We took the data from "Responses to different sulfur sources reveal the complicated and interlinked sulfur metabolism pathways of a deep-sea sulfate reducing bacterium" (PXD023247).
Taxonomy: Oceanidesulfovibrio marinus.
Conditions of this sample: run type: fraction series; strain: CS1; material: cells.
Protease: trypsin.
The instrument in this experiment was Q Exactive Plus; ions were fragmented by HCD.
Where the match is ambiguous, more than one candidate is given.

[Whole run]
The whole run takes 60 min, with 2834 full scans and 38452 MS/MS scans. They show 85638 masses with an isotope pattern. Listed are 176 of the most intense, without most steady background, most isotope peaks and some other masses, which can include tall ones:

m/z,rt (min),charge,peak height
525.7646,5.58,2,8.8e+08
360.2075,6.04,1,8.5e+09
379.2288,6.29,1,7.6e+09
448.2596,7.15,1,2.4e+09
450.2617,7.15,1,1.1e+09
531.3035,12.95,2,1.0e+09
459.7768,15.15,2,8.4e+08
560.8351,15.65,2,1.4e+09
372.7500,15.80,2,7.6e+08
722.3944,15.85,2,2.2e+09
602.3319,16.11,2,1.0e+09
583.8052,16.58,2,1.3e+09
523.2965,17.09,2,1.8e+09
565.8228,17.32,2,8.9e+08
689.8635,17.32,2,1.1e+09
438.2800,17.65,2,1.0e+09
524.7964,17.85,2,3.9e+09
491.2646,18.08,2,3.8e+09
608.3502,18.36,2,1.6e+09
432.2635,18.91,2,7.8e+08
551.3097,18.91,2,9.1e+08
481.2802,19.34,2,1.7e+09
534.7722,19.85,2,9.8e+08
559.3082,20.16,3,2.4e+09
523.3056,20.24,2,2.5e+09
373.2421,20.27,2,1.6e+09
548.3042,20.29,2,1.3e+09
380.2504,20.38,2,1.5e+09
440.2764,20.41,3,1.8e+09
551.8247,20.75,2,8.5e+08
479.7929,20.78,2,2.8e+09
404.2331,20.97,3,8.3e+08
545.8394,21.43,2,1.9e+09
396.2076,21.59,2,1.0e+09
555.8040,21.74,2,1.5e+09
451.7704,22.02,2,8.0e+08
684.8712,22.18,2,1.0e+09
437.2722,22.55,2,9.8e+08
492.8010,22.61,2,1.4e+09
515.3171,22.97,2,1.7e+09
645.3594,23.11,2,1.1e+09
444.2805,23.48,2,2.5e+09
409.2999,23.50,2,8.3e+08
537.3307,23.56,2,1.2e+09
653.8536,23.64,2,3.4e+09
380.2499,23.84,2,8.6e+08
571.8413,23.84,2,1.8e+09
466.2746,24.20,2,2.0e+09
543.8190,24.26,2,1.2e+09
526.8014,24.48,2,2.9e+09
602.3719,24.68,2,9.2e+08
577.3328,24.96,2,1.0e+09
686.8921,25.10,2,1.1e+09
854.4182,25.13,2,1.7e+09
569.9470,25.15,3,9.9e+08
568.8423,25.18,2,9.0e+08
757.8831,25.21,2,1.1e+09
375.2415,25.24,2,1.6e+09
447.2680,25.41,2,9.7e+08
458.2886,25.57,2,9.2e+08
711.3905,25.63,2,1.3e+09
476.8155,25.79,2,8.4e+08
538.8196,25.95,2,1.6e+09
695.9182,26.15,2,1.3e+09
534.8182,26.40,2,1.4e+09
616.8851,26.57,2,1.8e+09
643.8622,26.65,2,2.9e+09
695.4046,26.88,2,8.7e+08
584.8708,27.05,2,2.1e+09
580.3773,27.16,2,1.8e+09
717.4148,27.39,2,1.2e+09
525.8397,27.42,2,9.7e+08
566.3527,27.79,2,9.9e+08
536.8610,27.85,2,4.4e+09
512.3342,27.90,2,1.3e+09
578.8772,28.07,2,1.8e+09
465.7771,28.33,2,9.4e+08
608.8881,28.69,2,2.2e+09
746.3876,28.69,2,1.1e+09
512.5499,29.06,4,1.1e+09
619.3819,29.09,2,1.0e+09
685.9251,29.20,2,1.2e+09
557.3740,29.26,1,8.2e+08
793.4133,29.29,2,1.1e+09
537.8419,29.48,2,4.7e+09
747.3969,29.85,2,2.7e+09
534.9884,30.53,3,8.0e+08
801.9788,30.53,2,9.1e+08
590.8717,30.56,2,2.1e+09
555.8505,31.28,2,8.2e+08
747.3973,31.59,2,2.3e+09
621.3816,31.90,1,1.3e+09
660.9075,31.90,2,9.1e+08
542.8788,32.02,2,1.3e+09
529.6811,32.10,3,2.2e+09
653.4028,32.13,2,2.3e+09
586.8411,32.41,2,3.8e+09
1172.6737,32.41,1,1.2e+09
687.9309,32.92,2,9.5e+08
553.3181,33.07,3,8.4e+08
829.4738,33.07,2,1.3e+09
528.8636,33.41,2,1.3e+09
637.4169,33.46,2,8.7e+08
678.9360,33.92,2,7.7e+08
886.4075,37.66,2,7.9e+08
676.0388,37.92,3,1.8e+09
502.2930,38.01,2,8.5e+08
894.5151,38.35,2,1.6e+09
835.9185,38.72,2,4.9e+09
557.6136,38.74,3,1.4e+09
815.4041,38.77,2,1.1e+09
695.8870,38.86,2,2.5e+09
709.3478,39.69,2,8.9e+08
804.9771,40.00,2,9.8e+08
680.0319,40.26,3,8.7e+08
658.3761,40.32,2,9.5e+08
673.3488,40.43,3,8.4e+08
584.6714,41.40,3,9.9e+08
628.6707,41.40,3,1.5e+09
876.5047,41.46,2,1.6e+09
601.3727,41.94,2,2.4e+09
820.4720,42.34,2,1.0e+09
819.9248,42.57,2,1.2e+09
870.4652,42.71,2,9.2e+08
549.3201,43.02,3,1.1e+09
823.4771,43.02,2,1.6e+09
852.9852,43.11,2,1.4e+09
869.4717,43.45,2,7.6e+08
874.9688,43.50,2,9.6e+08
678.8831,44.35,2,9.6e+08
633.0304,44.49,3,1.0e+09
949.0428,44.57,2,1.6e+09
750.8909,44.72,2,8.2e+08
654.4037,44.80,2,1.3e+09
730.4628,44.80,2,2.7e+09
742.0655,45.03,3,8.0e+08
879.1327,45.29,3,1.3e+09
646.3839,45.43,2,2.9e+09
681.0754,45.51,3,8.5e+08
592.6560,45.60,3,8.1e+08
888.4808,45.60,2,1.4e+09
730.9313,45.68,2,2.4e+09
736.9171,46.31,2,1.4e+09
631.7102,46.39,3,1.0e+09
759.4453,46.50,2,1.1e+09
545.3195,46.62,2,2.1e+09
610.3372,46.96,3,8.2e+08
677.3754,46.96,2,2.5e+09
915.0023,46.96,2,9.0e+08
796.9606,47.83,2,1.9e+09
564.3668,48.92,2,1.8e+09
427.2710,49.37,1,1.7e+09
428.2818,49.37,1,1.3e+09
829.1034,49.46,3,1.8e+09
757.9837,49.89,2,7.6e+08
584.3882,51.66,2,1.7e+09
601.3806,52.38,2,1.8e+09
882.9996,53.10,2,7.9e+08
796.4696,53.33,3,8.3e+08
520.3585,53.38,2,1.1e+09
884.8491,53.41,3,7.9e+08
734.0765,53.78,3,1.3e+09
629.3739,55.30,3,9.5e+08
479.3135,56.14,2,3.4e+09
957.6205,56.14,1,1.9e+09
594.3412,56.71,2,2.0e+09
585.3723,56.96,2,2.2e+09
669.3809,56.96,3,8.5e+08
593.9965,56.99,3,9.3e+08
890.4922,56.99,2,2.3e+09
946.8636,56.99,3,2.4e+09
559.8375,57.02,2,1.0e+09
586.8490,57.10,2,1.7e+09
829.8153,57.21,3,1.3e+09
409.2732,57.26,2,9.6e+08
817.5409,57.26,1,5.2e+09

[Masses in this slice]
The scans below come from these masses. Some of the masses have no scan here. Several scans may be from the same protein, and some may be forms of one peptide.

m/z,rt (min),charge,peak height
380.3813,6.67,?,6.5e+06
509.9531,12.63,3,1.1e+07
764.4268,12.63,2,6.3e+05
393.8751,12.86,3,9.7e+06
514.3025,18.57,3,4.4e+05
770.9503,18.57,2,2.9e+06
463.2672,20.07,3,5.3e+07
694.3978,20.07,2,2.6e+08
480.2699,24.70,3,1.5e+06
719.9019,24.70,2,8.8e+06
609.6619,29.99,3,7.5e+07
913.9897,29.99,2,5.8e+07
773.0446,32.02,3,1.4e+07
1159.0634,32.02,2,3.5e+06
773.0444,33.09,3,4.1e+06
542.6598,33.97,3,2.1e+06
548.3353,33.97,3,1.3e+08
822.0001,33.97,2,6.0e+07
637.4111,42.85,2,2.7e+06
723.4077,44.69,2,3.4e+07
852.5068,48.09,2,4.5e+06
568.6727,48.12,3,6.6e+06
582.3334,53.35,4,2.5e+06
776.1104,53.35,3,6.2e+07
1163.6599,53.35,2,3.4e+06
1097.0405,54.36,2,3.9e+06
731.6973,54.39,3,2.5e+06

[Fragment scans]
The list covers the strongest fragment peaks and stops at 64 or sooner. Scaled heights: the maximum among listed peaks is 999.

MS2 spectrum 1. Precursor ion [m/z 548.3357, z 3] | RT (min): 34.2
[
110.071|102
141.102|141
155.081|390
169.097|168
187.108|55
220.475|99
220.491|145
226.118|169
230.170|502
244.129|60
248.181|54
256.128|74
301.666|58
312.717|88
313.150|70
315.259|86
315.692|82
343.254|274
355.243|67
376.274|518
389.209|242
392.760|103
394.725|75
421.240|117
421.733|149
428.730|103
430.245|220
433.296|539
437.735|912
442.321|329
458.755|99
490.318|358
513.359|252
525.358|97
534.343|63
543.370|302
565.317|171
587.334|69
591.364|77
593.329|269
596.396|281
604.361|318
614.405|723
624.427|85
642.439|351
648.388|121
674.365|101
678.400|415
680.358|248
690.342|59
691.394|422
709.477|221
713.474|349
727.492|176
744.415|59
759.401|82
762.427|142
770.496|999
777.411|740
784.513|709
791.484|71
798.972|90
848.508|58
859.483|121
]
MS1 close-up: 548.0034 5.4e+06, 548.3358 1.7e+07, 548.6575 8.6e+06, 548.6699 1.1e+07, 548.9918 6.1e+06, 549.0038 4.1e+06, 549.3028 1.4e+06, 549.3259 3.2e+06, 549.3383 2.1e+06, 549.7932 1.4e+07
Labelled peaks: internal GPA = 226.118; whole tag = 230.170; internal PAS = 256.128; internal GPAS = 313.150; a1 = 315.259; b1 = 343.254; y1 = 376.274; y6-H2O++ = 421.240; y6-NH3++ = 421.733; y6++ = 430.245; b2 = 442.321; y7++ = 458.755; y2 = 490.318; b3 = 513.359; y3-NH3 = 587.334; b4-H2O = 596.396; y3 = 604.361; b4 = 614.405; y4-NH3 = 674.365; y4 = 691.394; b5-H2O = 709.477; b5 = 727.492; y5-H2O = 744.415; y5 = 762.427; b6 = 784.513; y6 = 859.483
Interpretation: (+229.16)-IVATIGPASNNK(+229.16)
Probability correct: 99%
From: Pyruvate kinase (pyk, A0A6P1ZEY1)
Probably co-isolated: (+229.16)-LVTVAGPPSC(+57.02)GK(+229.16) (3+), giving y2 = 433.296; b3 = 543.370; y3 = 593.329; b4 = 642.439; y4 = 680.358; b5 = 713.474; b6 = 770.496; y5 = 777.411

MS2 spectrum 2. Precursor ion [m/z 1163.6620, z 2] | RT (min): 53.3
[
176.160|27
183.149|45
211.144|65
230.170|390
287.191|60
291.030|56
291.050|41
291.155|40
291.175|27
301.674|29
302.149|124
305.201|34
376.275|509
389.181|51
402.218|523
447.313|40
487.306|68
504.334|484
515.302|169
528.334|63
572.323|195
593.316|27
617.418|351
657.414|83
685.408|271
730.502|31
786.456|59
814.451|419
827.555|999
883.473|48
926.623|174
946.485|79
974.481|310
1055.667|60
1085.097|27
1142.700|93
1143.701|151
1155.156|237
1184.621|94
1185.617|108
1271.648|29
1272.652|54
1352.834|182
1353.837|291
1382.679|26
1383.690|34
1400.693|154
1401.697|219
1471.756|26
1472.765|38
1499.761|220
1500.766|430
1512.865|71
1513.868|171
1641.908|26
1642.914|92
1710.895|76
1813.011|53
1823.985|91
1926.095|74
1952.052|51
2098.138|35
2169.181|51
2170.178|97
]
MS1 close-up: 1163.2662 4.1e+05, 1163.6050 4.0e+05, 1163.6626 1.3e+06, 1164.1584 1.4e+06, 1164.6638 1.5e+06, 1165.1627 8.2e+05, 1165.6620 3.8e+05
Labelled peaks: internal PL-CO = 183.149; internal PL = 211.144; whole tag = 230.170; b1 = 287.191; y1 = 376.275; b2 = 402.218; a3 = 487.306; y2 = 504.334; b3 = 515.302; b4 = 572.323; y3 = 617.418; a5 = 657.414; b5 = 685.408; y4 = 730.502; a6 = 786.456; b6 = 814.451; y5 = 827.555; y6 = 926.623; a7 = 946.485; b7 = 974.481; y7 = 1055.667; y8 = 1142.700; b9 = 1184.621; b9 isotope = 1185.617; b10 = 1271.648; y10 = 1352.834; y10 isotope = 1353.837; b11-H2O = 1382.679; b11-H2O isotope = 1383.690; b11 = 1400.693; b11 isotope = 1401.697; a12 = 1471.756; a12 isotope = 1472.765; b12 = 1499.761; y11 = 1512.865; y12 = 1641.908
Interpretation: (+229.16)-GDLGLEC(+57.02)PLSEVPIIQK(+229.16)
Probability correct: 99%
From: Pyruvate kinase (pyk, A0A6P1ZEY1)

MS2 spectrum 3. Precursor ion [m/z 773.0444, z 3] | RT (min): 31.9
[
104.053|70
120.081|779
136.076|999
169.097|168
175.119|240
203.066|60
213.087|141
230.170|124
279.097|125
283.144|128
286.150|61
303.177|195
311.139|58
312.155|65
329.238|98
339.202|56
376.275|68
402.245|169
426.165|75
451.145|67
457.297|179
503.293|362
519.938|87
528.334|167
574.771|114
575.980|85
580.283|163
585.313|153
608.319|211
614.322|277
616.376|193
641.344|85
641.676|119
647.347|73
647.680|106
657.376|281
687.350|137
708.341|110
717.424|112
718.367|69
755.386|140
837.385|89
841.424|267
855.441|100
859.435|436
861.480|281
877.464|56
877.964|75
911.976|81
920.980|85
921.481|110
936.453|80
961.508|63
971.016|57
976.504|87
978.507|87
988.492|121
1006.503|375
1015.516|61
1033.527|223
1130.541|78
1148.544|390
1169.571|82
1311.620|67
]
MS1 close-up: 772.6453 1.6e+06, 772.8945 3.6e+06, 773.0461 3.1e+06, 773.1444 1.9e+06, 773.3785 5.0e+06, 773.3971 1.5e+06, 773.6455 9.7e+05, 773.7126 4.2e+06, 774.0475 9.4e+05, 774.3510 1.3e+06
Labelled peaks: Imm-F = 120.081; Imm-Y = 136.076; y1 = 175.119; internal N(+0.98)S = 203.066; whole tag = 230.170; internal YD = 279.097; internal FY-CO = 283.144; y2-NH3 = 286.150; y2 = 303.177; internal FY = 311.139; b1 = 329.238; y3 = 402.245; internal FYD = 426.165; internal YDGD = 451.145; b2 = 457.297; y4 = 503.293; b3 = 528.334; y5 = 616.376; b4 = 657.376; y6 = 717.424; b6-H2O = 841.424; b6 = 859.435; y8 = 861.480; y9 = 976.504; a7 = 978.507; b7-H2O = 988.492; b7 = 1006.503; y10-H2O = 1015.516; y10 = 1033.527; y11-H2O = 1130.541; y11 = 1148.544; b8 = 1169.571; y12 = 1311.620
Interpretation: (+229.16)-VQAEN(+0.98)SFYDGDSGTLTVQR
Probability correct: 95%
From: Uncharacterized protein (DQK91_09305, A0A6P1ZHN8)

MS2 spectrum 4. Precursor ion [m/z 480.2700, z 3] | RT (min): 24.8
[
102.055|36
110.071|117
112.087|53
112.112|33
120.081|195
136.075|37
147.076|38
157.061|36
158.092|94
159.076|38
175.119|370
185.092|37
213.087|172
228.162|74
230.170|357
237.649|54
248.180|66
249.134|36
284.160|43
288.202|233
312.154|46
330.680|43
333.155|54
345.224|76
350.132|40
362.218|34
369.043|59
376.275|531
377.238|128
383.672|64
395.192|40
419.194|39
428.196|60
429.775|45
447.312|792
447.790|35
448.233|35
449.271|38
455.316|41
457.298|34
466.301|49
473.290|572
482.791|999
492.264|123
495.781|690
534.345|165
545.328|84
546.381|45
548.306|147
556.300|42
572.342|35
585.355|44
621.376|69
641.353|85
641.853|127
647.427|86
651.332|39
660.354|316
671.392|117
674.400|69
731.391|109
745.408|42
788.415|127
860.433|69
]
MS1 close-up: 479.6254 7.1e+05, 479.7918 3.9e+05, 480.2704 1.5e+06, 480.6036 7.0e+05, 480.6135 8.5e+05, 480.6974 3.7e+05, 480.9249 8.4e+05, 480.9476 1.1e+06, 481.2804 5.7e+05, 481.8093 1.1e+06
Labelled peaks: Imm-F = 120.081; whole tag = 230.170; y1 = 376.275; b1 = 377.238; y2 = 447.312; y3 = 534.345; b3 = 545.328; y4 = 621.376; b4 = 660.354; b5 = 731.391
Interpretation: (+229.16)-FPADASSSAK(+229.16)
Probability correct: 99%
From: Pyruvate kinase (pyk, A0A6P1ZEY1)

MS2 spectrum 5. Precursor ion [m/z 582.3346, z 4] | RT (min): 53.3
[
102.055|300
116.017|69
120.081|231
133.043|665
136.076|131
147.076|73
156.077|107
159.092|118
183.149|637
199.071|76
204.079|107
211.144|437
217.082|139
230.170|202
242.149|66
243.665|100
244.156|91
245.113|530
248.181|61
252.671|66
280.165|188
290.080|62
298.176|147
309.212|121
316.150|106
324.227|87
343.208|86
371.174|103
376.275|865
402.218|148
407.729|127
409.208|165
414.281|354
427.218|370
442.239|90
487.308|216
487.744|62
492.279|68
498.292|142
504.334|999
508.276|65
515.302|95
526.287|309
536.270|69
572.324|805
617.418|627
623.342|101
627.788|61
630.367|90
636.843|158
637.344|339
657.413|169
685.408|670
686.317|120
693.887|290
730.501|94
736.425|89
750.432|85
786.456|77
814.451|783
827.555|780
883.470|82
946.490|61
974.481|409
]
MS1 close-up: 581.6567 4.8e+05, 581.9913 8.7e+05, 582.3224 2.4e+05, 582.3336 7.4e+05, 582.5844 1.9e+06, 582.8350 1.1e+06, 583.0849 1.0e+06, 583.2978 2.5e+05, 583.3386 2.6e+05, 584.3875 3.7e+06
The same neutral mass as scan 2, in a different charge state and at about the same time. The peaks in common include that scan's b5, b6, b7, y1, y2, y3, y4 and y5.
Labelled peaks: Imm-E = 102.055; Imm-C(cam) = 133.043; internal PL-CO = 183.149; internal SE-H2O = 199.071; internal PL = 211.144; internal SE = 217.082; whole tag = 230.170; internal IQ = 242.149; y2-NH3++ = 244.156; y2++ = 252.671; internal PLS-H2O = 280.165; internal EC(+57.02) = 290.080; internal PLS = 298.176; y3++ = 309.212; internal SEV = 316.150; internal PII = 324.227; internal C(+57.02)PL = 371.174; y1 = 376.275; b2 = 402.218; y5++ = 414.281; internal PLSE = 427.218; a3 = 487.308; y2 = 504.334; b3 = 515.302; internal PLSEV = 526.287; b4 = 572.324; y3 = 617.418; internal PLSEVP = 623.342; a5 = 657.413; b5 = 685.408; y4 = 730.501; a6 = 786.456; b6 = 814.451; y5 = 827.555; a7 = 946.490; b7 = 974.481
Interpretation: (+229.16)-GDLGLEC(+57.02)PLSEVPIIQK(+229.16)
Probability correct: 99%
From: Pyruvate kinase (pyk, A0A6P1ZEY1)

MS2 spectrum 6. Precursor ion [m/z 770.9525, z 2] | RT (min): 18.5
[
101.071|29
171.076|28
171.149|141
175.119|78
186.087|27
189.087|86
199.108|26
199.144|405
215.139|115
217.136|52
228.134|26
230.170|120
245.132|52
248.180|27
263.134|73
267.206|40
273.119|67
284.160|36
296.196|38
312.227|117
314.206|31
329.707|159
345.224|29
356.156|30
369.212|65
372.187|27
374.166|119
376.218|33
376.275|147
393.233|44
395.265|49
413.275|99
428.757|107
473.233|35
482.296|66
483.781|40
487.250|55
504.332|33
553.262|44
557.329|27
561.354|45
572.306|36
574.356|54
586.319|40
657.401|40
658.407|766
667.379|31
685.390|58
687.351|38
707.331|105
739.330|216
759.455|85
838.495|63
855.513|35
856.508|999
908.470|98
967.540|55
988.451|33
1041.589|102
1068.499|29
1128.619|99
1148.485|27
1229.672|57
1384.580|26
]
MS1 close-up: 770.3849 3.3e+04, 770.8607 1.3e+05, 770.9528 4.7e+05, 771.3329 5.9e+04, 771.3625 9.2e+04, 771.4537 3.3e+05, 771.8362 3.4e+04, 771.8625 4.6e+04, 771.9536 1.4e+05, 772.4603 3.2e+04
Labelled peaks: Imm-Q = 101.071; internal TS-H2O = 171.076; a2 = 171.149; internal GQ = 186.087; internal TS = 189.087; internal PT = 199.108; b2 = 199.144; internal IT = 215.139; whole tag = 230.170; internal SGQ = 273.119; internal VIT-H2O = 296.196; b3 = 312.227; internal VIT = 314.206; internal TSGQ = 374.166; y1 = 376.275; b4-H2O = 395.265; b4 = 413.275; y6++ = 428.757; b5-H2O = 482.296; y7-H2O++ = 483.781; y2 = 504.332; b6 = 557.329; y3 = 561.354; y4 = 658.407; b7-H2O = 667.379; b7 = 685.390; y5 = 759.455; y6-H2O = 838.495; y6 = 856.508; y7-NH3 = 967.540; y8 = 1041.589; y9 = 1128.619; y10 = 1229.672
Interpretation: VVITSGQPTPGQK(+229.16)
Probability correct: 99%
From: Pyruvate kinase (pyk, A0A6P1ZEY1)

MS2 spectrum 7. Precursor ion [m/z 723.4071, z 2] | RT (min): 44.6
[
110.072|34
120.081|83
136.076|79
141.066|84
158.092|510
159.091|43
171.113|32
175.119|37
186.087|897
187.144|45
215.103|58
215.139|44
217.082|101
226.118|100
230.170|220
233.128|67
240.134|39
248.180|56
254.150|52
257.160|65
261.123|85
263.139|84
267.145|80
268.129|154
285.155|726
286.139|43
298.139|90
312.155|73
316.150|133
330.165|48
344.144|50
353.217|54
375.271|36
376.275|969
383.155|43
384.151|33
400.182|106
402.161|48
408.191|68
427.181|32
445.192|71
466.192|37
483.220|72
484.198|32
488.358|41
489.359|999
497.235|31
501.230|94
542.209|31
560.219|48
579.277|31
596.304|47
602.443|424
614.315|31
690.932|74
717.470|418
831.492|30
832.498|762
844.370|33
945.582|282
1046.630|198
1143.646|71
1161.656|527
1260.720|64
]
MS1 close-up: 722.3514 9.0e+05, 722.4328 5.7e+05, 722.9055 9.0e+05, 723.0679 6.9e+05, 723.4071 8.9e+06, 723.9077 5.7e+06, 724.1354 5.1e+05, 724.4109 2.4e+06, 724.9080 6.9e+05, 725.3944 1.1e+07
Labelled peaks: a2 = 158.092; internal AV = 171.113; b2 = 186.087; internal TL-CO = 187.144; internal VD = 215.103; internal TL = 215.139; internal DT = 217.082; whole tag = 230.170; a3 = 257.160; b3-H2O = 267.145; b3-NH3 = 268.129; b3 = 285.155; internal AVD = 286.139; internal VDT-H2O = 298.139; internal DTL-H2O = 312.155; internal VDT = 316.150; internal DTL = 330.165; internal LDD = 344.144; y1 = 376.275; b4-NH3 = 383.155; b4 = 400.182; internal DTLD = 445.192; b5-H2O = 483.220; b5-NH3 = 484.198; y2 = 489.359; b5 = 501.230; b6-H2O = 596.304; y3 = 602.443; b6 = 614.315; y4 = 717.470; y5 = 832.498; b8 = 844.370; y6 = 945.582; y7 = 1046.630; y8-H2O = 1143.646; y8 = 1161.656; y9 = 1260.720
Interpretation: NAVDTLDDILK(+229.16)
Probability correct: 99%
From: Pyruvate kinase (pyk, A0A6P1ZEY1)

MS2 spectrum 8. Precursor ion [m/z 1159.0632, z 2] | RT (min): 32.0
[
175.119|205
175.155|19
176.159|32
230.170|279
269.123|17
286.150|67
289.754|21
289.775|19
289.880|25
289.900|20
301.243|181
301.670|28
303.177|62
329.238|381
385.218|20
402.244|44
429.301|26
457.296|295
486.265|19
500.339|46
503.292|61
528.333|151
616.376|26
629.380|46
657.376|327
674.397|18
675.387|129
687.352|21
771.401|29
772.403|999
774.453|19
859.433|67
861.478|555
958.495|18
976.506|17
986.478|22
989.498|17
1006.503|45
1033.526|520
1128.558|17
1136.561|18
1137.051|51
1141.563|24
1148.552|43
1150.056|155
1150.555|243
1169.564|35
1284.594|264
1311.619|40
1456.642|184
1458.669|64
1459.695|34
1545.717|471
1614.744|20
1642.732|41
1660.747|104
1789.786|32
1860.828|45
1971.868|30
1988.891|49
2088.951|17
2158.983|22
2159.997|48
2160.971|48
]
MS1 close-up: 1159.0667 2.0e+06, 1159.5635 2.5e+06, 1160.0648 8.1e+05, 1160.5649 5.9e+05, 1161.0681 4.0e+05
Same neutral mass as scan 3, in a different charge state and at about the same time. Recurring here: that scan's y3, y4, y5, y8, y9, y10, y11 and y12.
Labelled peaks: y1 = 175.119; whole tag = 230.170; y2-NH3 = 286.150; a1 = 301.243; y2 = 303.177; b1 = 329.238; y3-NH3 = 385.218; y3 = 402.244; a2 = 429.301; b2 = 457.296; y4-NH3 = 486.265; a3 = 500.339; y4 = 503.292; b3 = 528.333; y5 = 616.376; a4 = 629.380; b4 = 657.376; b5 = 772.403; y7 = 774.453; b6 = 859.433; y8 = 861.478; y9-H2O = 958.495; y9 = 976.506; b7 = 1006.503; y10 = 1033.526; a8 = 1141.563; y11 = 1148.552; precursor-H2O++ = 1150.056; precursor-NH3++ = 1150.555; b8 = 1169.564; b9 = 1284.594; y12 = 1311.619; b11 = 1456.642; y14 = 1545.717; y15-H2O = 1642.732; y15 = 1660.747; y16 = 1789.786; y17 = 1860.828; y18-NH3 = 1971.868; y18 = 1988.891
Interpretation: (+229.16)-VQAEN(+0.98)SFYDGDSGTLTVQR
Probability correct: 99%
From: Uncharacterized protein (DQK91_09305, A0A6P1ZHN8)

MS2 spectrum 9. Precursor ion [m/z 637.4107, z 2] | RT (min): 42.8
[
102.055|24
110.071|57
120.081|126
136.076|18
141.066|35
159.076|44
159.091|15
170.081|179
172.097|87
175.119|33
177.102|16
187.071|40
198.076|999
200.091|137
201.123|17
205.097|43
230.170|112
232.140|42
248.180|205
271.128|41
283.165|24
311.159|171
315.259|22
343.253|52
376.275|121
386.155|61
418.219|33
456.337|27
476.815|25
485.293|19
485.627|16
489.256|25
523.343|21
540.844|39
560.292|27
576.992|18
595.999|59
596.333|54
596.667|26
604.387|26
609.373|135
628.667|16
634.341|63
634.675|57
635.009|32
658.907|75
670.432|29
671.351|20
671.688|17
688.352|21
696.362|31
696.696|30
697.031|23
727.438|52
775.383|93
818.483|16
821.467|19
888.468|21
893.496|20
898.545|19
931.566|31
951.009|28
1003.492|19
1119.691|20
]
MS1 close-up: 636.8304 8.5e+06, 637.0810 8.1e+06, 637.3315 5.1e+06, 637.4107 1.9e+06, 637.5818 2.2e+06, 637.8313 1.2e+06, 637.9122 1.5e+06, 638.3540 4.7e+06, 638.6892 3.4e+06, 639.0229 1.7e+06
Labelled peaks: whole tag = 230.170; a1 = 315.259; b1 = 343.253; y1 = 376.275; b2 = 456.337; y3 = 604.387; b4 = 670.432; y5 = 818.483; b6 = 898.545; y6 = 931.566
Interpretation: (+229.16)-IIVDIDK(+229.16)
Probability correct: 90%
From: 4Fe-4S dicluster domain-containing protein (DQK91_19625, A0A6P1ZB29)

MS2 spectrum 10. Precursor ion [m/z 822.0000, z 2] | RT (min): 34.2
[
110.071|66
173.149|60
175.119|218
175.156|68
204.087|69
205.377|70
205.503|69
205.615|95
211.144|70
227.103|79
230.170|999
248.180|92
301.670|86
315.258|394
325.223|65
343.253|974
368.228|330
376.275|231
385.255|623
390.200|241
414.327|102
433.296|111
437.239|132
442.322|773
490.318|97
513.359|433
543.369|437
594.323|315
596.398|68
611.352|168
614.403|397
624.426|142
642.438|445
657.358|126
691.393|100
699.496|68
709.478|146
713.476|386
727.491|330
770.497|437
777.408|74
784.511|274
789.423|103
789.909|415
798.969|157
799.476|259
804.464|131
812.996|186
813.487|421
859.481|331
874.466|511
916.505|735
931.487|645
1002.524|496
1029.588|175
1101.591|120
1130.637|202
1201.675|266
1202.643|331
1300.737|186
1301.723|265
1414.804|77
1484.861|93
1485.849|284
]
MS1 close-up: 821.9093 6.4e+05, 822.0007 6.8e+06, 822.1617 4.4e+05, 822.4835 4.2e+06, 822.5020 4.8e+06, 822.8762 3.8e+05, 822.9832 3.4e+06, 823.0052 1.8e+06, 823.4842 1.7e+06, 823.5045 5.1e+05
Same neutral mass as scan 1, in a different charge state and at about the same time. The peaks in common include scan 1's b3, b4, b5, b6, y1, y2, y4 and y6.
Labelled peaks: whole tag = 230.170; a1 = 315.258; b1 = 343.253; y1 = 376.275; a2 = 414.327; b2 = 442.322; y2 = 490.318; b3 = 513.359; b4-H2O = 596.398; b4 = 614.403; y4 = 691.393; a5 = 699.496; b5-H2O = 709.478; b5 = 727.491; b6 = 784.511; precursor-H2O++ = 812.996; precursor-NH3++ = 813.487; y6 = 859.481; y7 = 916.505; y8 = 1029.588; y9 = 1130.637; y10 = 1201.675; y11 = 1300.737
Interpretation: (+229.16)-IVATIGPASNNK(+229.16)
Probability correct: 99%
From: Pyruvate kinase (pyk, A0A6P1ZEY1)

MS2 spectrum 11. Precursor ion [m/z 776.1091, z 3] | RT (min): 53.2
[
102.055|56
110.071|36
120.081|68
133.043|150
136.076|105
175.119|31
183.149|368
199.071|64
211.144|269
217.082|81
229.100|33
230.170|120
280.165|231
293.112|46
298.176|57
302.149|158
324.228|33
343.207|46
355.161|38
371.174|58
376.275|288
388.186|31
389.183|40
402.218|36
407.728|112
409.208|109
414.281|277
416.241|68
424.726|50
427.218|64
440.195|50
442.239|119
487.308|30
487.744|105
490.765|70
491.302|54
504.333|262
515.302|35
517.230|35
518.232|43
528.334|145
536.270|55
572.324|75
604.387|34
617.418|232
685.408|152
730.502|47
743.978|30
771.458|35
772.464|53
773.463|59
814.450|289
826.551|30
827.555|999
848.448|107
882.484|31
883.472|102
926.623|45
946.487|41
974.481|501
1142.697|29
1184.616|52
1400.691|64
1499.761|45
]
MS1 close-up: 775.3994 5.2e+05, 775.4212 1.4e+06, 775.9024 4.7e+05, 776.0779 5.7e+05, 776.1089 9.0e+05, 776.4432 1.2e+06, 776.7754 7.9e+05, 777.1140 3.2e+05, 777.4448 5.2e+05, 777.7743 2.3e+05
Same neutral mass as scan 5, at another charge and at about the same time. Shared peaks include that scan's b6, b7, y1, y2, y3, y4, y5 and y5++.
Labelled peaks: Imm-E = 102.055; Imm-C(cam) = 133.043; internal PL-CO = 183.149; internal SE-H2O = 199.071; internal PL = 211.144; internal SE = 217.082; whole tag = 230.170; internal PLS-H2O = 280.165; internal PLS = 298.176; internal PII = 324.228; internal C(+57.02)PL = 371.174; y1 = 376.275; b2 = 402.218; y5++ = 414.281; internal PLSE = 427.218; a3 = 487.308; y2 = 504.333; b3 = 515.302; y7++ = 528.334; b4 = 572.324; y3 = 617.418; b5 = 685.408; y4 = 730.502; b6 = 814.450; y5 = 827.555; y6 = 926.623; a7 = 946.487; b7 = 974.481; y8 = 1142.697; b9 = 1184.616; b11 = 1400.691; b12 = 1499.761
Interpretation: (+229.16)-GDLGLEC(+57.02)PLSEVPIIQK(+229.16)
Probability correct: 99%
From: Pyruvate kinase (pyk, A0A6P1ZEY1)

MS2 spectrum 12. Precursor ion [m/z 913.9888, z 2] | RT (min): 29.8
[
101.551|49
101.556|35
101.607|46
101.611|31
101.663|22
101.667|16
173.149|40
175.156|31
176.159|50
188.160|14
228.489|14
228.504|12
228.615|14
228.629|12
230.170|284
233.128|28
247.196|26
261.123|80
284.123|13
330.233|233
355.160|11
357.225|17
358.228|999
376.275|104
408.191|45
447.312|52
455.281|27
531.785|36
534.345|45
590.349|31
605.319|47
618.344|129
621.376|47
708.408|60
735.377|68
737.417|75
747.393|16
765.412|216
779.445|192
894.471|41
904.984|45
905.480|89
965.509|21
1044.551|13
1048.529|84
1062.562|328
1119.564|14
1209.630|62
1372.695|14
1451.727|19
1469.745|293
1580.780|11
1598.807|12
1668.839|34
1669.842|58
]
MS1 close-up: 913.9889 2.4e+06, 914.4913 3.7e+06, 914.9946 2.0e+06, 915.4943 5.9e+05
Relative to scan 4, this peptide measures about 388.17 Da heavier. Recurring here: that scan's y1, y2, y3 and y4. Shifted by that mass: that scan's b1 to 765.412 (b4 here), b4 to 1048.529 (b7 here), b5 to 1119.564 (b8 here).
Labelled peaks: whole tag = 230.170; internal PY-CO = 233.128; internal PY = 261.123; internal PAD = 284.123; a1 = 330.233; internal PADA = 355.160; b1 = 358.228; y1 = 376.275; internal PYF = 408.191; y2 = 447.312; b2 = 455.281; y9++ = 531.785; y3 = 534.345; a3 = 590.349; y10++ = 605.319; b3 = 618.344; y4 = 621.376; y5 = 708.408; y12++ = 735.377; a4 = 737.417; b4 = 765.412; y6 = 779.445; y7 = 894.471; precursor-H2O++ = 904.984; precursor-NH3++ = 905.480; y8 = 965.509; y9-H2O = 1044.551; b7 = 1048.529; y9 = 1062.562; b8 = 1119.564; y10 = 1209.630; y11 = 1372.695; y12 = 1469.745
Interpretation: (+229.16)-QPYFPADASSSAK(+229.16)
Probability correct: 99%
From: Pyruvate kinase (pyk, A0A6P1ZEY1)

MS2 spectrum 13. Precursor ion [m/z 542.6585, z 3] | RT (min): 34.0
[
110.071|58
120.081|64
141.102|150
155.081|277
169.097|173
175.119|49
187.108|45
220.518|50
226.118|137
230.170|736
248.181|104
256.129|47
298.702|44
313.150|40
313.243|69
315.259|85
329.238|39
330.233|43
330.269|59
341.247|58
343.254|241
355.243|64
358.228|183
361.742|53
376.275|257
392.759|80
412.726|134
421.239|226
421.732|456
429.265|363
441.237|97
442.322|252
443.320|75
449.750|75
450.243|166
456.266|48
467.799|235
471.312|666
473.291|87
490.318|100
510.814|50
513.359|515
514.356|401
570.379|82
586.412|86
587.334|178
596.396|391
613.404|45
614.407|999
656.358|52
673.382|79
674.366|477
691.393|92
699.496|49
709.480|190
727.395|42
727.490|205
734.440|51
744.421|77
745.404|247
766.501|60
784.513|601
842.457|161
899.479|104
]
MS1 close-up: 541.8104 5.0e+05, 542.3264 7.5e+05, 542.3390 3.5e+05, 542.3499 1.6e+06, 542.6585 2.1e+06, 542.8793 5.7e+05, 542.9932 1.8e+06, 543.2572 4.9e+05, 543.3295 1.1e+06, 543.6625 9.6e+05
Labelled peaks: internal PA-CO = 141.102; internal GP = 155.081; internal PA = 169.097; internal GPA = 226.118; whole tag = 230.170; internal PAS = 256.129; internal GPAS = 313.150; a1 = 315.259; b1 = 343.254; y1 = 376.275; y6-H2O++ = 412.726; y6++ = 421.732; y7-H2O++ = 441.237; b2 = 442.322; y7++ = 450.243; y2-NH3 = 473.291; y2 = 490.318; b3 = 513.359; a4 = 586.412; y3 = 587.334; b4-H2O = 596.396; b4 = 614.407; y4-H2O = 656.358; y4 = 674.366; a5 = 699.496; b5-H2O = 709.480; y5-H2O = 727.395; b5 = 727.490; y5 = 745.404; b6-H2O = 766.501; b6 = 784.513; y6 = 842.457; y7 = 899.479
Interpretation: (+229.16)-IVATIGPASN(-17.03)NK(+229.16)
Probability correct: 40%
Runners-up: (+229.16)-IVATIGPASNN(-17.03)K(+229.16), probability 35%
From: Pyruvate kinase (pyk, A0A6P1ZEY1), if the peptide is right

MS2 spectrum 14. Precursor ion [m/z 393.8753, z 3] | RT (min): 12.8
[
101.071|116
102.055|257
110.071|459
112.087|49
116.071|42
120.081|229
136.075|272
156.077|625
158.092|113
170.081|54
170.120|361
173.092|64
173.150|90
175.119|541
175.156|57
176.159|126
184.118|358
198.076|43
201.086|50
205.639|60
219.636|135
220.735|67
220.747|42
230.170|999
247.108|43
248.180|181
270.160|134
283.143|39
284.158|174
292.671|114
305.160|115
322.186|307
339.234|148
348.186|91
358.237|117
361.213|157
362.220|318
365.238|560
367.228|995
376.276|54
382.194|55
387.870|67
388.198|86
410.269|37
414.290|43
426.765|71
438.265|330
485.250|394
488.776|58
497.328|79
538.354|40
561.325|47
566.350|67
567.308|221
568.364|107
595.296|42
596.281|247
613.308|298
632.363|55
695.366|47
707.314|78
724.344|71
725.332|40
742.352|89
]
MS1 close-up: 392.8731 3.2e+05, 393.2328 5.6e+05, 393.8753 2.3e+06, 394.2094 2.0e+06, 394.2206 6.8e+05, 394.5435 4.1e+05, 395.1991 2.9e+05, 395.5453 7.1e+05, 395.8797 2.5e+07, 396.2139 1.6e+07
Labelled peaks: Imm-Q = 101.071; Imm-E = 102.055; Imm-H = 110.071; Imm-R-NH3 = 112.087; Imm-F = 120.081; Imm-Y = 136.075; y1-NH3 = 158.092; internal AE-CO = 173.092; y1 = 175.119; b1++ = 184.118; internal AE = 201.086; b2++ = 219.636; whole tag = 230.170; b3++ = 284.158; y2-NH3 = 305.160; y2 = 322.186; a1 = 339.234; b4++ = 348.186; b1 = 367.228; precursor-H2O+++ = 387.870; precursor-NH3+++ = 388.198; a2 = 410.269; b2 = 438.265; y3 = 485.250; b3 = 567.308; y4-H2O = 595.296; y4-NH3 = 596.281; y4 = 613.308; b4 = 695.366; y5-H2O = 724.344; y5 = 742.352
Interpretation: (+229.16)-HAEQYFR
Probability correct: 99%
From: Pyruvate kinase (pyk, A0A6P1ZEY1)

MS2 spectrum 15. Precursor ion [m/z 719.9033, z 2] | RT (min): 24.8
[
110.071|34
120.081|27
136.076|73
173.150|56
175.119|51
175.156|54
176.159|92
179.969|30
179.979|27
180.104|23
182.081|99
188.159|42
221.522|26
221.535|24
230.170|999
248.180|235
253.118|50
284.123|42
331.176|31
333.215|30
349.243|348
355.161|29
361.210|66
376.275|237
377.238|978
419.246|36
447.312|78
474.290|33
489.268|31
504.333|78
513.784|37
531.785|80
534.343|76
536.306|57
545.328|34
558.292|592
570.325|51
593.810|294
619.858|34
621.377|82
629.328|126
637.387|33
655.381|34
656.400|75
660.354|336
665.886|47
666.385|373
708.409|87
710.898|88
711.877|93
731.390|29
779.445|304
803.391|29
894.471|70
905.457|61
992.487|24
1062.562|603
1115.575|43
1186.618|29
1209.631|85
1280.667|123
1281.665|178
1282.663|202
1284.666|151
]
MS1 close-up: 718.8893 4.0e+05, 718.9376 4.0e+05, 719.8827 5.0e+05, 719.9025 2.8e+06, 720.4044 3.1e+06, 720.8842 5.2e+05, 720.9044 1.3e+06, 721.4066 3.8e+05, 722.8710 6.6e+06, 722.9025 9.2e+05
Same neutral mass as scan 4, at another charge and at about the same time. The peaks in common include scan 4's b1, b3, b4, b5, y1, y2, y3 and y4.
Labelled peaks: Imm-F = 120.081; whole tag = 230.170; internal PAD = 284.123; a1 = 349.243; internal PADA = 355.161; y1 = 376.275; b1 = 377.238; y2 = 447.312; b2 = 474.290; y9++ = 531.785; y3 = 534.343; b3 = 545.328; y4 = 621.377; b4 = 660.354; y5 = 708.409; precursor-H2O++ = 710.898; b5 = 731.390; y6 = 779.445; y7 = 894.471; b7 = 905.457; b8 = 992.487; y9 = 1062.562
Interpretation: (+229.16)-FPADASSSAK(+229.16)
Probability correct: 99%
From: Pyruvate kinase (pyk, A0A6P1ZEY1)

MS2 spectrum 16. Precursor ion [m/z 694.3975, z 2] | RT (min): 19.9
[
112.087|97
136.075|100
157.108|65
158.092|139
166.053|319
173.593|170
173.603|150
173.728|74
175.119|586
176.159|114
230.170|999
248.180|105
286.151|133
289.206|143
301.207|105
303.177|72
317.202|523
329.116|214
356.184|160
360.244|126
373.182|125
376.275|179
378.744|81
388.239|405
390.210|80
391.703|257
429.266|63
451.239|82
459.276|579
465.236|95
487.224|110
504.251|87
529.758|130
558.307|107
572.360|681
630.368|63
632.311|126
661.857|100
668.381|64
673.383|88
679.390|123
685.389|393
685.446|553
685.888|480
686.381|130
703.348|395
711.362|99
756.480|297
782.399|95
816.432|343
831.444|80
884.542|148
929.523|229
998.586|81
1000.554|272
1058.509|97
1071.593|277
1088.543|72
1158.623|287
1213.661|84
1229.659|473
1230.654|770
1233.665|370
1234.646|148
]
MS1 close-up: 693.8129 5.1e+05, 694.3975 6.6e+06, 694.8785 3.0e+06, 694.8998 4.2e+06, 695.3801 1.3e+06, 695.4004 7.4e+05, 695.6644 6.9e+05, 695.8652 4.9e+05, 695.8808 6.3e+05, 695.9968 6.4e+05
Labelled peaks: Imm-R-NH3 = 112.087; y1-H2O = 157.108; y1-NH3 = 158.092; y1 = 175.119; whole tag = 230.170; y3-NH3 = 286.151; a1 = 289.206; y3 = 303.177; b1 = 317.202; a2 = 360.244; y4-NH3 = 373.182; b2 = 388.239; y4 = 390.210; b3 = 459.276; y5-NH3 = 487.224; y5 = 504.251; b4 = 572.360; y6 = 632.311; precursor-H2O++ = 685.389; b5 = 685.446; precursor-NH3++ = 685.888; y7 = 703.348; b6 = 756.480; y8 = 816.432; b7 = 884.542; y9 = 929.523; b8 = 998.586; y10 = 1000.554; y11 = 1071.593
Interpretation: (+229.16)-SAALIAQNSGAR
Probability correct: 99%
From: Pyruvate kinase (pyk, A0A6P1ZEY1)

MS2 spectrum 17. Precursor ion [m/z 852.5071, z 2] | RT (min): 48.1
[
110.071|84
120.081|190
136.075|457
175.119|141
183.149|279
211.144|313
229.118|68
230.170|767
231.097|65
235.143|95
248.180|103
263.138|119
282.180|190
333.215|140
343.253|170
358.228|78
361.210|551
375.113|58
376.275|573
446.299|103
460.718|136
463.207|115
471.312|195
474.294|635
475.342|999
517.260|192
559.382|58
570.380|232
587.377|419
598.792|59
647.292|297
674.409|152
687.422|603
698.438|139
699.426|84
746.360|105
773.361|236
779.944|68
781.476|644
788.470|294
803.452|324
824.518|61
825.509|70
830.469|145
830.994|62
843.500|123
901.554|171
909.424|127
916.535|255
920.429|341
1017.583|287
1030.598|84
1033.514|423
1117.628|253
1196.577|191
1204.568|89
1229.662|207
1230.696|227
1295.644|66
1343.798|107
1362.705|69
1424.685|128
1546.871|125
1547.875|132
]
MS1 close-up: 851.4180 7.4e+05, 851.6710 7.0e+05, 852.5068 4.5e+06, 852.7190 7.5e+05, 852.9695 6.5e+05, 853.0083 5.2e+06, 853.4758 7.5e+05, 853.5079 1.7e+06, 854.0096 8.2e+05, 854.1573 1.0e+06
Labelled peaks: whole tag = 230.170; a1 = 333.215; b1 = 361.210; y1 = 376.275; a2 = 446.299; b2 = 474.294; y2 = 475.342; a3 = 559.382; b3 = 587.377; b4 = 674.409; y4 = 687.422; y5 = 788.470; b5 = 803.452; precursor-H2O++ = 843.500; y6 = 901.554; b6 = 916.535; b7 = 1017.583; y7 = 1030.598; y8 = 1117.628; b9 = 1229.662; y10 = 1343.798
Interpretation: (+229.16)-MIISEITPDVK(+229.16)
Probability correct: 99%
From: Anti-sigma factor antagonist (DQK91_04110, A0A6P1ZKL4)

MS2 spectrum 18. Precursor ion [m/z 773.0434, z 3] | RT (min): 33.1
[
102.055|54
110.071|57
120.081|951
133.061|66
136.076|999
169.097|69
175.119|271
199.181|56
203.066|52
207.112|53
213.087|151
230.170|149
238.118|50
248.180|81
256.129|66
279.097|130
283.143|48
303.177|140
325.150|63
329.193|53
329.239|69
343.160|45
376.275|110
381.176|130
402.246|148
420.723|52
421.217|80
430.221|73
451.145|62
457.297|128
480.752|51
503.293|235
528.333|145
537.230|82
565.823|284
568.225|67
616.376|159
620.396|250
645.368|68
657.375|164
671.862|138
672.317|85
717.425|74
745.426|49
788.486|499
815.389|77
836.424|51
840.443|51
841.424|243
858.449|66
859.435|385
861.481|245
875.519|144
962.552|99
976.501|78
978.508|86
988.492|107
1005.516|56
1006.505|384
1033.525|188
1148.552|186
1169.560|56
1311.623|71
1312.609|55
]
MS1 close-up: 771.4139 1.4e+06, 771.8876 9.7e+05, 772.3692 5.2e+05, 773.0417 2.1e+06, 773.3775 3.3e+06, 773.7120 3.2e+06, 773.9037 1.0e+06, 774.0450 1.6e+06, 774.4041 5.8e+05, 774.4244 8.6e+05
Same precursor as scan 3. The peaks in common include scan 3's y4, y5, y6, y8, y9, y10, y11 and y12.
Labelled peaks: Imm-E = 102.055; Imm-F = 120.081; Imm-Y = 136.076; y1 = 175.119; internal N(+0.98)S = 203.066; whole tag = 230.170; internal YD = 279.097; y2 = 303.177; b1 = 329.239; y3 = 402.246; internal YDGD = 451.145; b2 = 457.297; y4 = 503.293; b3 = 528.333; y5 = 616.376; b4 = 657.375; y6 = 717.425; b6-H2O = 841.424; b6 = 859.435; y8 = 861.481; y9 = 976.501; a7 = 978.508; b7-H2O = 988.492; b7 = 1006.505; y10 = 1033.525; y11 = 1148.552; b8 = 1169.560; y12 = 1311.623
Interpretation: (+229.16)-VQAEN(+0.98)SFYDGDSGTLTVQR
Probability correct: 95%
From: Uncharacterized protein (DQK91_09305, A0A6P1ZHN8)

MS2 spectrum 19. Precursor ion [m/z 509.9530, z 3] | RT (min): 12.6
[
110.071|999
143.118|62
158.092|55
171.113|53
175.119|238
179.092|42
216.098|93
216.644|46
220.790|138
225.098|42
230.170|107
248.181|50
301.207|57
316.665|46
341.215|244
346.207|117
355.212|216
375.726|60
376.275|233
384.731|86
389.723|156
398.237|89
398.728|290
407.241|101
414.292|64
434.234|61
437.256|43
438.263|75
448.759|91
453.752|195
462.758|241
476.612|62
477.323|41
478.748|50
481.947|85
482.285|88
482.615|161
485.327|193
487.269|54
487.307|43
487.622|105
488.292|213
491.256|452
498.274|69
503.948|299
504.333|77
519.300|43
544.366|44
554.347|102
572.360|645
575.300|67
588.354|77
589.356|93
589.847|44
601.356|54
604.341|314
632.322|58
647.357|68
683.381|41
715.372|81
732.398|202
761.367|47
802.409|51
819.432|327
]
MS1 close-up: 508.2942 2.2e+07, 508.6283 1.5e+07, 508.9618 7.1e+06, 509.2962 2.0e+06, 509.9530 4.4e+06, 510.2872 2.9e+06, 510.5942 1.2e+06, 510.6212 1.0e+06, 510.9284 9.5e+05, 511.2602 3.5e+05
Labelled peaks: Imm-H = 110.071; internal LG-CO = 143.118; y1-NH3 = 158.092; internal LG = 171.113; y1 = 175.119; internal SQ = 216.098; internal SH = 225.098; whole tag = 230.170; b1 = 301.207; b5-H2O++ = 346.207; b5++ = 355.212; b6-H2O++ = 389.723; b6++ = 398.728; b2 = 414.292; y4 = 434.234; b7-H2O++ = 453.752; b7++ = 462.758; y9++ = 478.748; b3 = 485.327; y5 = 491.256; precursor-H2O+++ = 503.948; b8++ = 519.300; a4 = 544.366; b4-H2O = 554.347; b4 = 572.360; y6 = 604.341; y7-NH3 = 715.372; y7 = 732.398; y8-NH3 = 802.409; y8 = 819.432
Interpretation: (+229.16)-AIASHSQLGSTAR
Probability correct: 99%
From: Pyruvate kinase (pyk, A0A6P1ZEY1)

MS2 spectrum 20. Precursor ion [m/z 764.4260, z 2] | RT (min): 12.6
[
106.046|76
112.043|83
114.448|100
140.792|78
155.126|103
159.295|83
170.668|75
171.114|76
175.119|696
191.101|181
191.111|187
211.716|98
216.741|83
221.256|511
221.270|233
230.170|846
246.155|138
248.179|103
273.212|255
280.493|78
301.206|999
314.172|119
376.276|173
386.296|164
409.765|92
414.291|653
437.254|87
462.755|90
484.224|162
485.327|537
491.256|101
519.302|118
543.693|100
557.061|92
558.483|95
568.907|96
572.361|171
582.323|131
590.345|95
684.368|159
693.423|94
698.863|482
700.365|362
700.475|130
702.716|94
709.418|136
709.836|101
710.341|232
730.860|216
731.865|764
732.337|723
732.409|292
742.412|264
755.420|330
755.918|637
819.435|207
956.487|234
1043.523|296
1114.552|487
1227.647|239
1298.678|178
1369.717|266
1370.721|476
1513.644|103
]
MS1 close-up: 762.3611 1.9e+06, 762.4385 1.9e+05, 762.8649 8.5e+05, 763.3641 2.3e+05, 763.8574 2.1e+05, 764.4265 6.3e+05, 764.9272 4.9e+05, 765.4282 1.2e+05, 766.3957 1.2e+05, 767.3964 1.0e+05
The same neutral mass as scan 19, in a different charge state and at about the same time. The peaks in common include that scan's b2, b3, b4, b7++, b8++, y1, y5 and y8.
Labelled peaks: internal LG = 171.114; y1 = 175.119; whole tag = 230.170; y2 = 246.155; a1 = 273.212; b1 = 301.206; a2 = 386.296; b2 = 414.291; b7++ = 462.755; b3 = 485.327; y5 = 491.256; b8++ = 519.302; b4 = 572.361; b10-H2O++ = 582.323; b5 = 709.418; precursor-H2O++ = 755.420; precursor-NH3++ = 755.918; y8 = 819.435; y9 = 956.487; y10 = 1043.523; y11 = 1114.552; y12 = 1227.647
Interpretation: (+229.16)-AIASHSQLGSTAR
Probability correct: 99%
From: Pyruvate kinase (pyk, A0A6P1ZEY1)

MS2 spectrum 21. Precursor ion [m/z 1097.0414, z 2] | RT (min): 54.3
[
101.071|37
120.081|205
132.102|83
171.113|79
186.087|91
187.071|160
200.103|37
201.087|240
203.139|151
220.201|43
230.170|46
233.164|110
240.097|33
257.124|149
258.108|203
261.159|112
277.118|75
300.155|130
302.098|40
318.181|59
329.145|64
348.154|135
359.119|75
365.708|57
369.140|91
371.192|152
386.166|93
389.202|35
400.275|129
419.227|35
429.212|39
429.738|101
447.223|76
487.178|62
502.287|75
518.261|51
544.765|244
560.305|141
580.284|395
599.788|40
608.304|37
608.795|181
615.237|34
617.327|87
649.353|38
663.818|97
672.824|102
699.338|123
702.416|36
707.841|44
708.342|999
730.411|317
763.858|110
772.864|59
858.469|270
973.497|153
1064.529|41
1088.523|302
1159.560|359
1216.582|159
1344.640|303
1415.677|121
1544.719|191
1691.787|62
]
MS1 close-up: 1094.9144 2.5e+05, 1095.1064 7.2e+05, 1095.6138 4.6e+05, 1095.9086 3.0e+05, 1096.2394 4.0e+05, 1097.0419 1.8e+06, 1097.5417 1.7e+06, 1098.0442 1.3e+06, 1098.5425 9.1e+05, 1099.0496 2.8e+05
Labelled peaks: Imm-Q = 101.071; Imm-F = 120.081; y1 = 132.102; y2 = 203.139; whole tag = 230.170; internal GEA-H2O = 240.097; internal AGQ = 257.124; internal GEA = 258.108; internal LGE = 300.155; internal DDA = 302.098; internal FLG = 318.181; internal QAE = 329.145; internal AEF = 348.154; internal QDD = 359.119; y4-H2O = 371.192; internal GQAE = 386.166; y4 = 389.202; b2 = 400.275; internal EFLG = 447.223; y5 = 502.287; b3 = 560.305; b4 = 617.327; y6 = 649.353; a5 = 702.416; b5 = 730.411; b6 = 858.469; b7 = 973.497; b8 = 1088.523; b9 = 1159.560; b10 = 1216.582; b11 = 1344.640; b12 = 1415.677; b13 = 1544.719; b14 = 1691.787
Interpretation: (+229.16)-GLC(+57.02)GLQDDAGQAEFLGEAL
Probability correct: 99%
From: Uncharacterized protein (DQK91_09305, A0A6P1ZHN8)

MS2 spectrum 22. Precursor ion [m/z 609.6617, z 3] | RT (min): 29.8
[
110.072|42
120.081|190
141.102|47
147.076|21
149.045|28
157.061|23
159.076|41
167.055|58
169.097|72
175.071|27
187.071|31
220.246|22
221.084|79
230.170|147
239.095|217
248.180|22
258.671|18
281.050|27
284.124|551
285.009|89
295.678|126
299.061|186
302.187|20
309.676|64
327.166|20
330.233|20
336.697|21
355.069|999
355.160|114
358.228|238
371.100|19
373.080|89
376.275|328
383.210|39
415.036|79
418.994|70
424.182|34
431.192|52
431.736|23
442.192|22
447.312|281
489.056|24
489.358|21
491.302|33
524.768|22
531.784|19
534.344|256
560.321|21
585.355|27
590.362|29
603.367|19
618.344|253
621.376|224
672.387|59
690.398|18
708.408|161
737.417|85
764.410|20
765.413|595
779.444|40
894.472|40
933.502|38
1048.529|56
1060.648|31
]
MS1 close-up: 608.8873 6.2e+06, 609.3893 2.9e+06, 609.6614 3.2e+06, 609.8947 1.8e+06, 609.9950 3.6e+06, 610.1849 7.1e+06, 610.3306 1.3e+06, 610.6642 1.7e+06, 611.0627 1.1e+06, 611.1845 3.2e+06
The same neutral mass as scan 12, at another charge and at about the same time. Recurring here: scan 12's y1, y2, y3, y4, y5, y6, y7 and y9++.
Labelled peaks: Imm-F = 120.081; internal PA-CO = 141.102; internal SS-CO = 147.076; internal SS-H2O = 157.061; internal AS = 159.076; internal PA = 169.097; internal SS = 175.071; internal AD = 187.071; whole tag = 230.170; y3-H2O++ = 258.671; internal PAD = 284.124; y4-H2O++ = 302.187; a1 = 330.233; internal PADA = 355.160; b1 = 358.228; y1 = 376.275; internal FPAD = 431.192; internal PADAS = 442.192; y2 = 447.312; y9++ = 531.784; y3 = 534.344; y4-H2O = 603.367; b3 = 618.344; y4 = 621.376; y5-H2O = 690.398; y5 = 708.408; a4 = 737.417; b4 = 765.413; y6 = 779.444; y7 = 894.472; b6 = 933.502; b7 = 1048.529
Interpretation: (+229.16)-QPYFPADASSSAK(+229.16)
Probability correct: 99%
From: Pyruvate kinase (pyk, A0A6P1ZEY1)

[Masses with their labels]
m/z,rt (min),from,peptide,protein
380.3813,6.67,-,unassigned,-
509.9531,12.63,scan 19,(+229.16)-AIASHSQLGSTAR,pyk
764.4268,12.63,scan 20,(+229.16)-AIASHSQLGSTAR,pyk
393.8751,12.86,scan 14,(+229.16)-HAEQYFR,pyk
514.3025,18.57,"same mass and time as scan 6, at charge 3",VVITSGQPTPGQK(+229.16),pyk
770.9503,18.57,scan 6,VVITSGQPTPGQK(+229.16),pyk
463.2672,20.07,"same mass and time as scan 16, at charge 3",(+229.16)-SAALIAQNSGAR,pyk
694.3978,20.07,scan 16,(+229.16)-SAALIAQNSGAR,pyk
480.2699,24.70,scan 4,(+229.16)-FPADASSSAK(+229.16),pyk
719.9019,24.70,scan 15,(+229.16)-FPADASSSAK(+229.16),pyk
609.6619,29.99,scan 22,(+229.16)-QPYFPADASSSAK(+229.16),pyk
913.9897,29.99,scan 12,(+229.16)-QPYFPADASSSAK(+229.16),pyk
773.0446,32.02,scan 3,(+229.16)-VQAEN(+0.98)SFYDGDSGTLTVQR,Uncharacterized protein (A0A6P1ZHN8)
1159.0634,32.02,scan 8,(+229.16)-VQAEN(+0.98)SFYDGDSGTLTVQR,Uncharacterized protein (A0A6P1ZHN8)
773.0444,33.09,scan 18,(+229.16)-VQAEN(+0.98)SFYDGDSGTLTVQR,Uncharacterized protein (A0A6P1ZHN8)
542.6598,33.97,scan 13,(+229.16)-IVATIGPASN(-17.03)NK(+229.16) (only a guess),"pyk, if the peptide is right"
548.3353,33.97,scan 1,(+229.16)-IVATIGPASNNK(+229.16),pyk
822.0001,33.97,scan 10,(+229.16)-IVATIGPASNNK(+229.16),pyk
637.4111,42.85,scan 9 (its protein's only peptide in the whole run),(+229.16)-IIVDIDK(+229.16),4Fe-4S dicluster domain-containing protein (A0A6P1ZB29) (rests on one peptide)
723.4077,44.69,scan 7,NAVDTLDDILK(+229.16),pyk
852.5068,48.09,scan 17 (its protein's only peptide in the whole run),(+229.16)-MIISEITPDVK(+229.16),Anti-sigma factor antagonist (A0A6P1ZKL4) (rests on one peptide)
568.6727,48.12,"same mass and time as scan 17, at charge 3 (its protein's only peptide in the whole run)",(+229.16)-MIISEITPDVK(+229.16),Anti-sigma factor antagonist (A0A6P1ZKL4) (rests on one peptide)
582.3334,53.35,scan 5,(+229.16)-GDLGLEC(+57.02)PLSEVPIIQK(+229.16),pyk
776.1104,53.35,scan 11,(+229.16)-GDLGLEC(+57.02)PLSEVPIIQK(+229.16),pyk
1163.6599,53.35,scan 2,(+229.16)-GDLGLEC(+57.02)PLSEVPIIQK(+229.16),pyk
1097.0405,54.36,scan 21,(+229.16)-GLC(+57.02)GLQDDAGQAEFLGEAL,Uncharacterized protein (A0A6P1ZHN8)
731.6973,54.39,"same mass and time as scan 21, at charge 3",(+229.16)-GLC(+57.02)GLQDDAGQAEFLGEAL,Uncharacterized protein (A0A6P1ZHN8)

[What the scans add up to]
- Scans 1, 2, 4, 5, 6, 7, 10, 11, 12, 14, 15, 16, 19, 20 and 22: 9 peptides of Pyruvate kinase (pyk, A0A6P1ZEY1). These scans cover residues 5-16, 226-236, 246-262, 335-341, 346-358, 363-387 and 449-461 of its 473 residues. Scan 13 may belong here too.
- Scans 3, 8, 18 and 21: 2 peptides of Uncharacterized protein (DQK91_09305, A0A6P1ZHN8). These scans cover residues 31-49 and 106-124 of its 132 residues.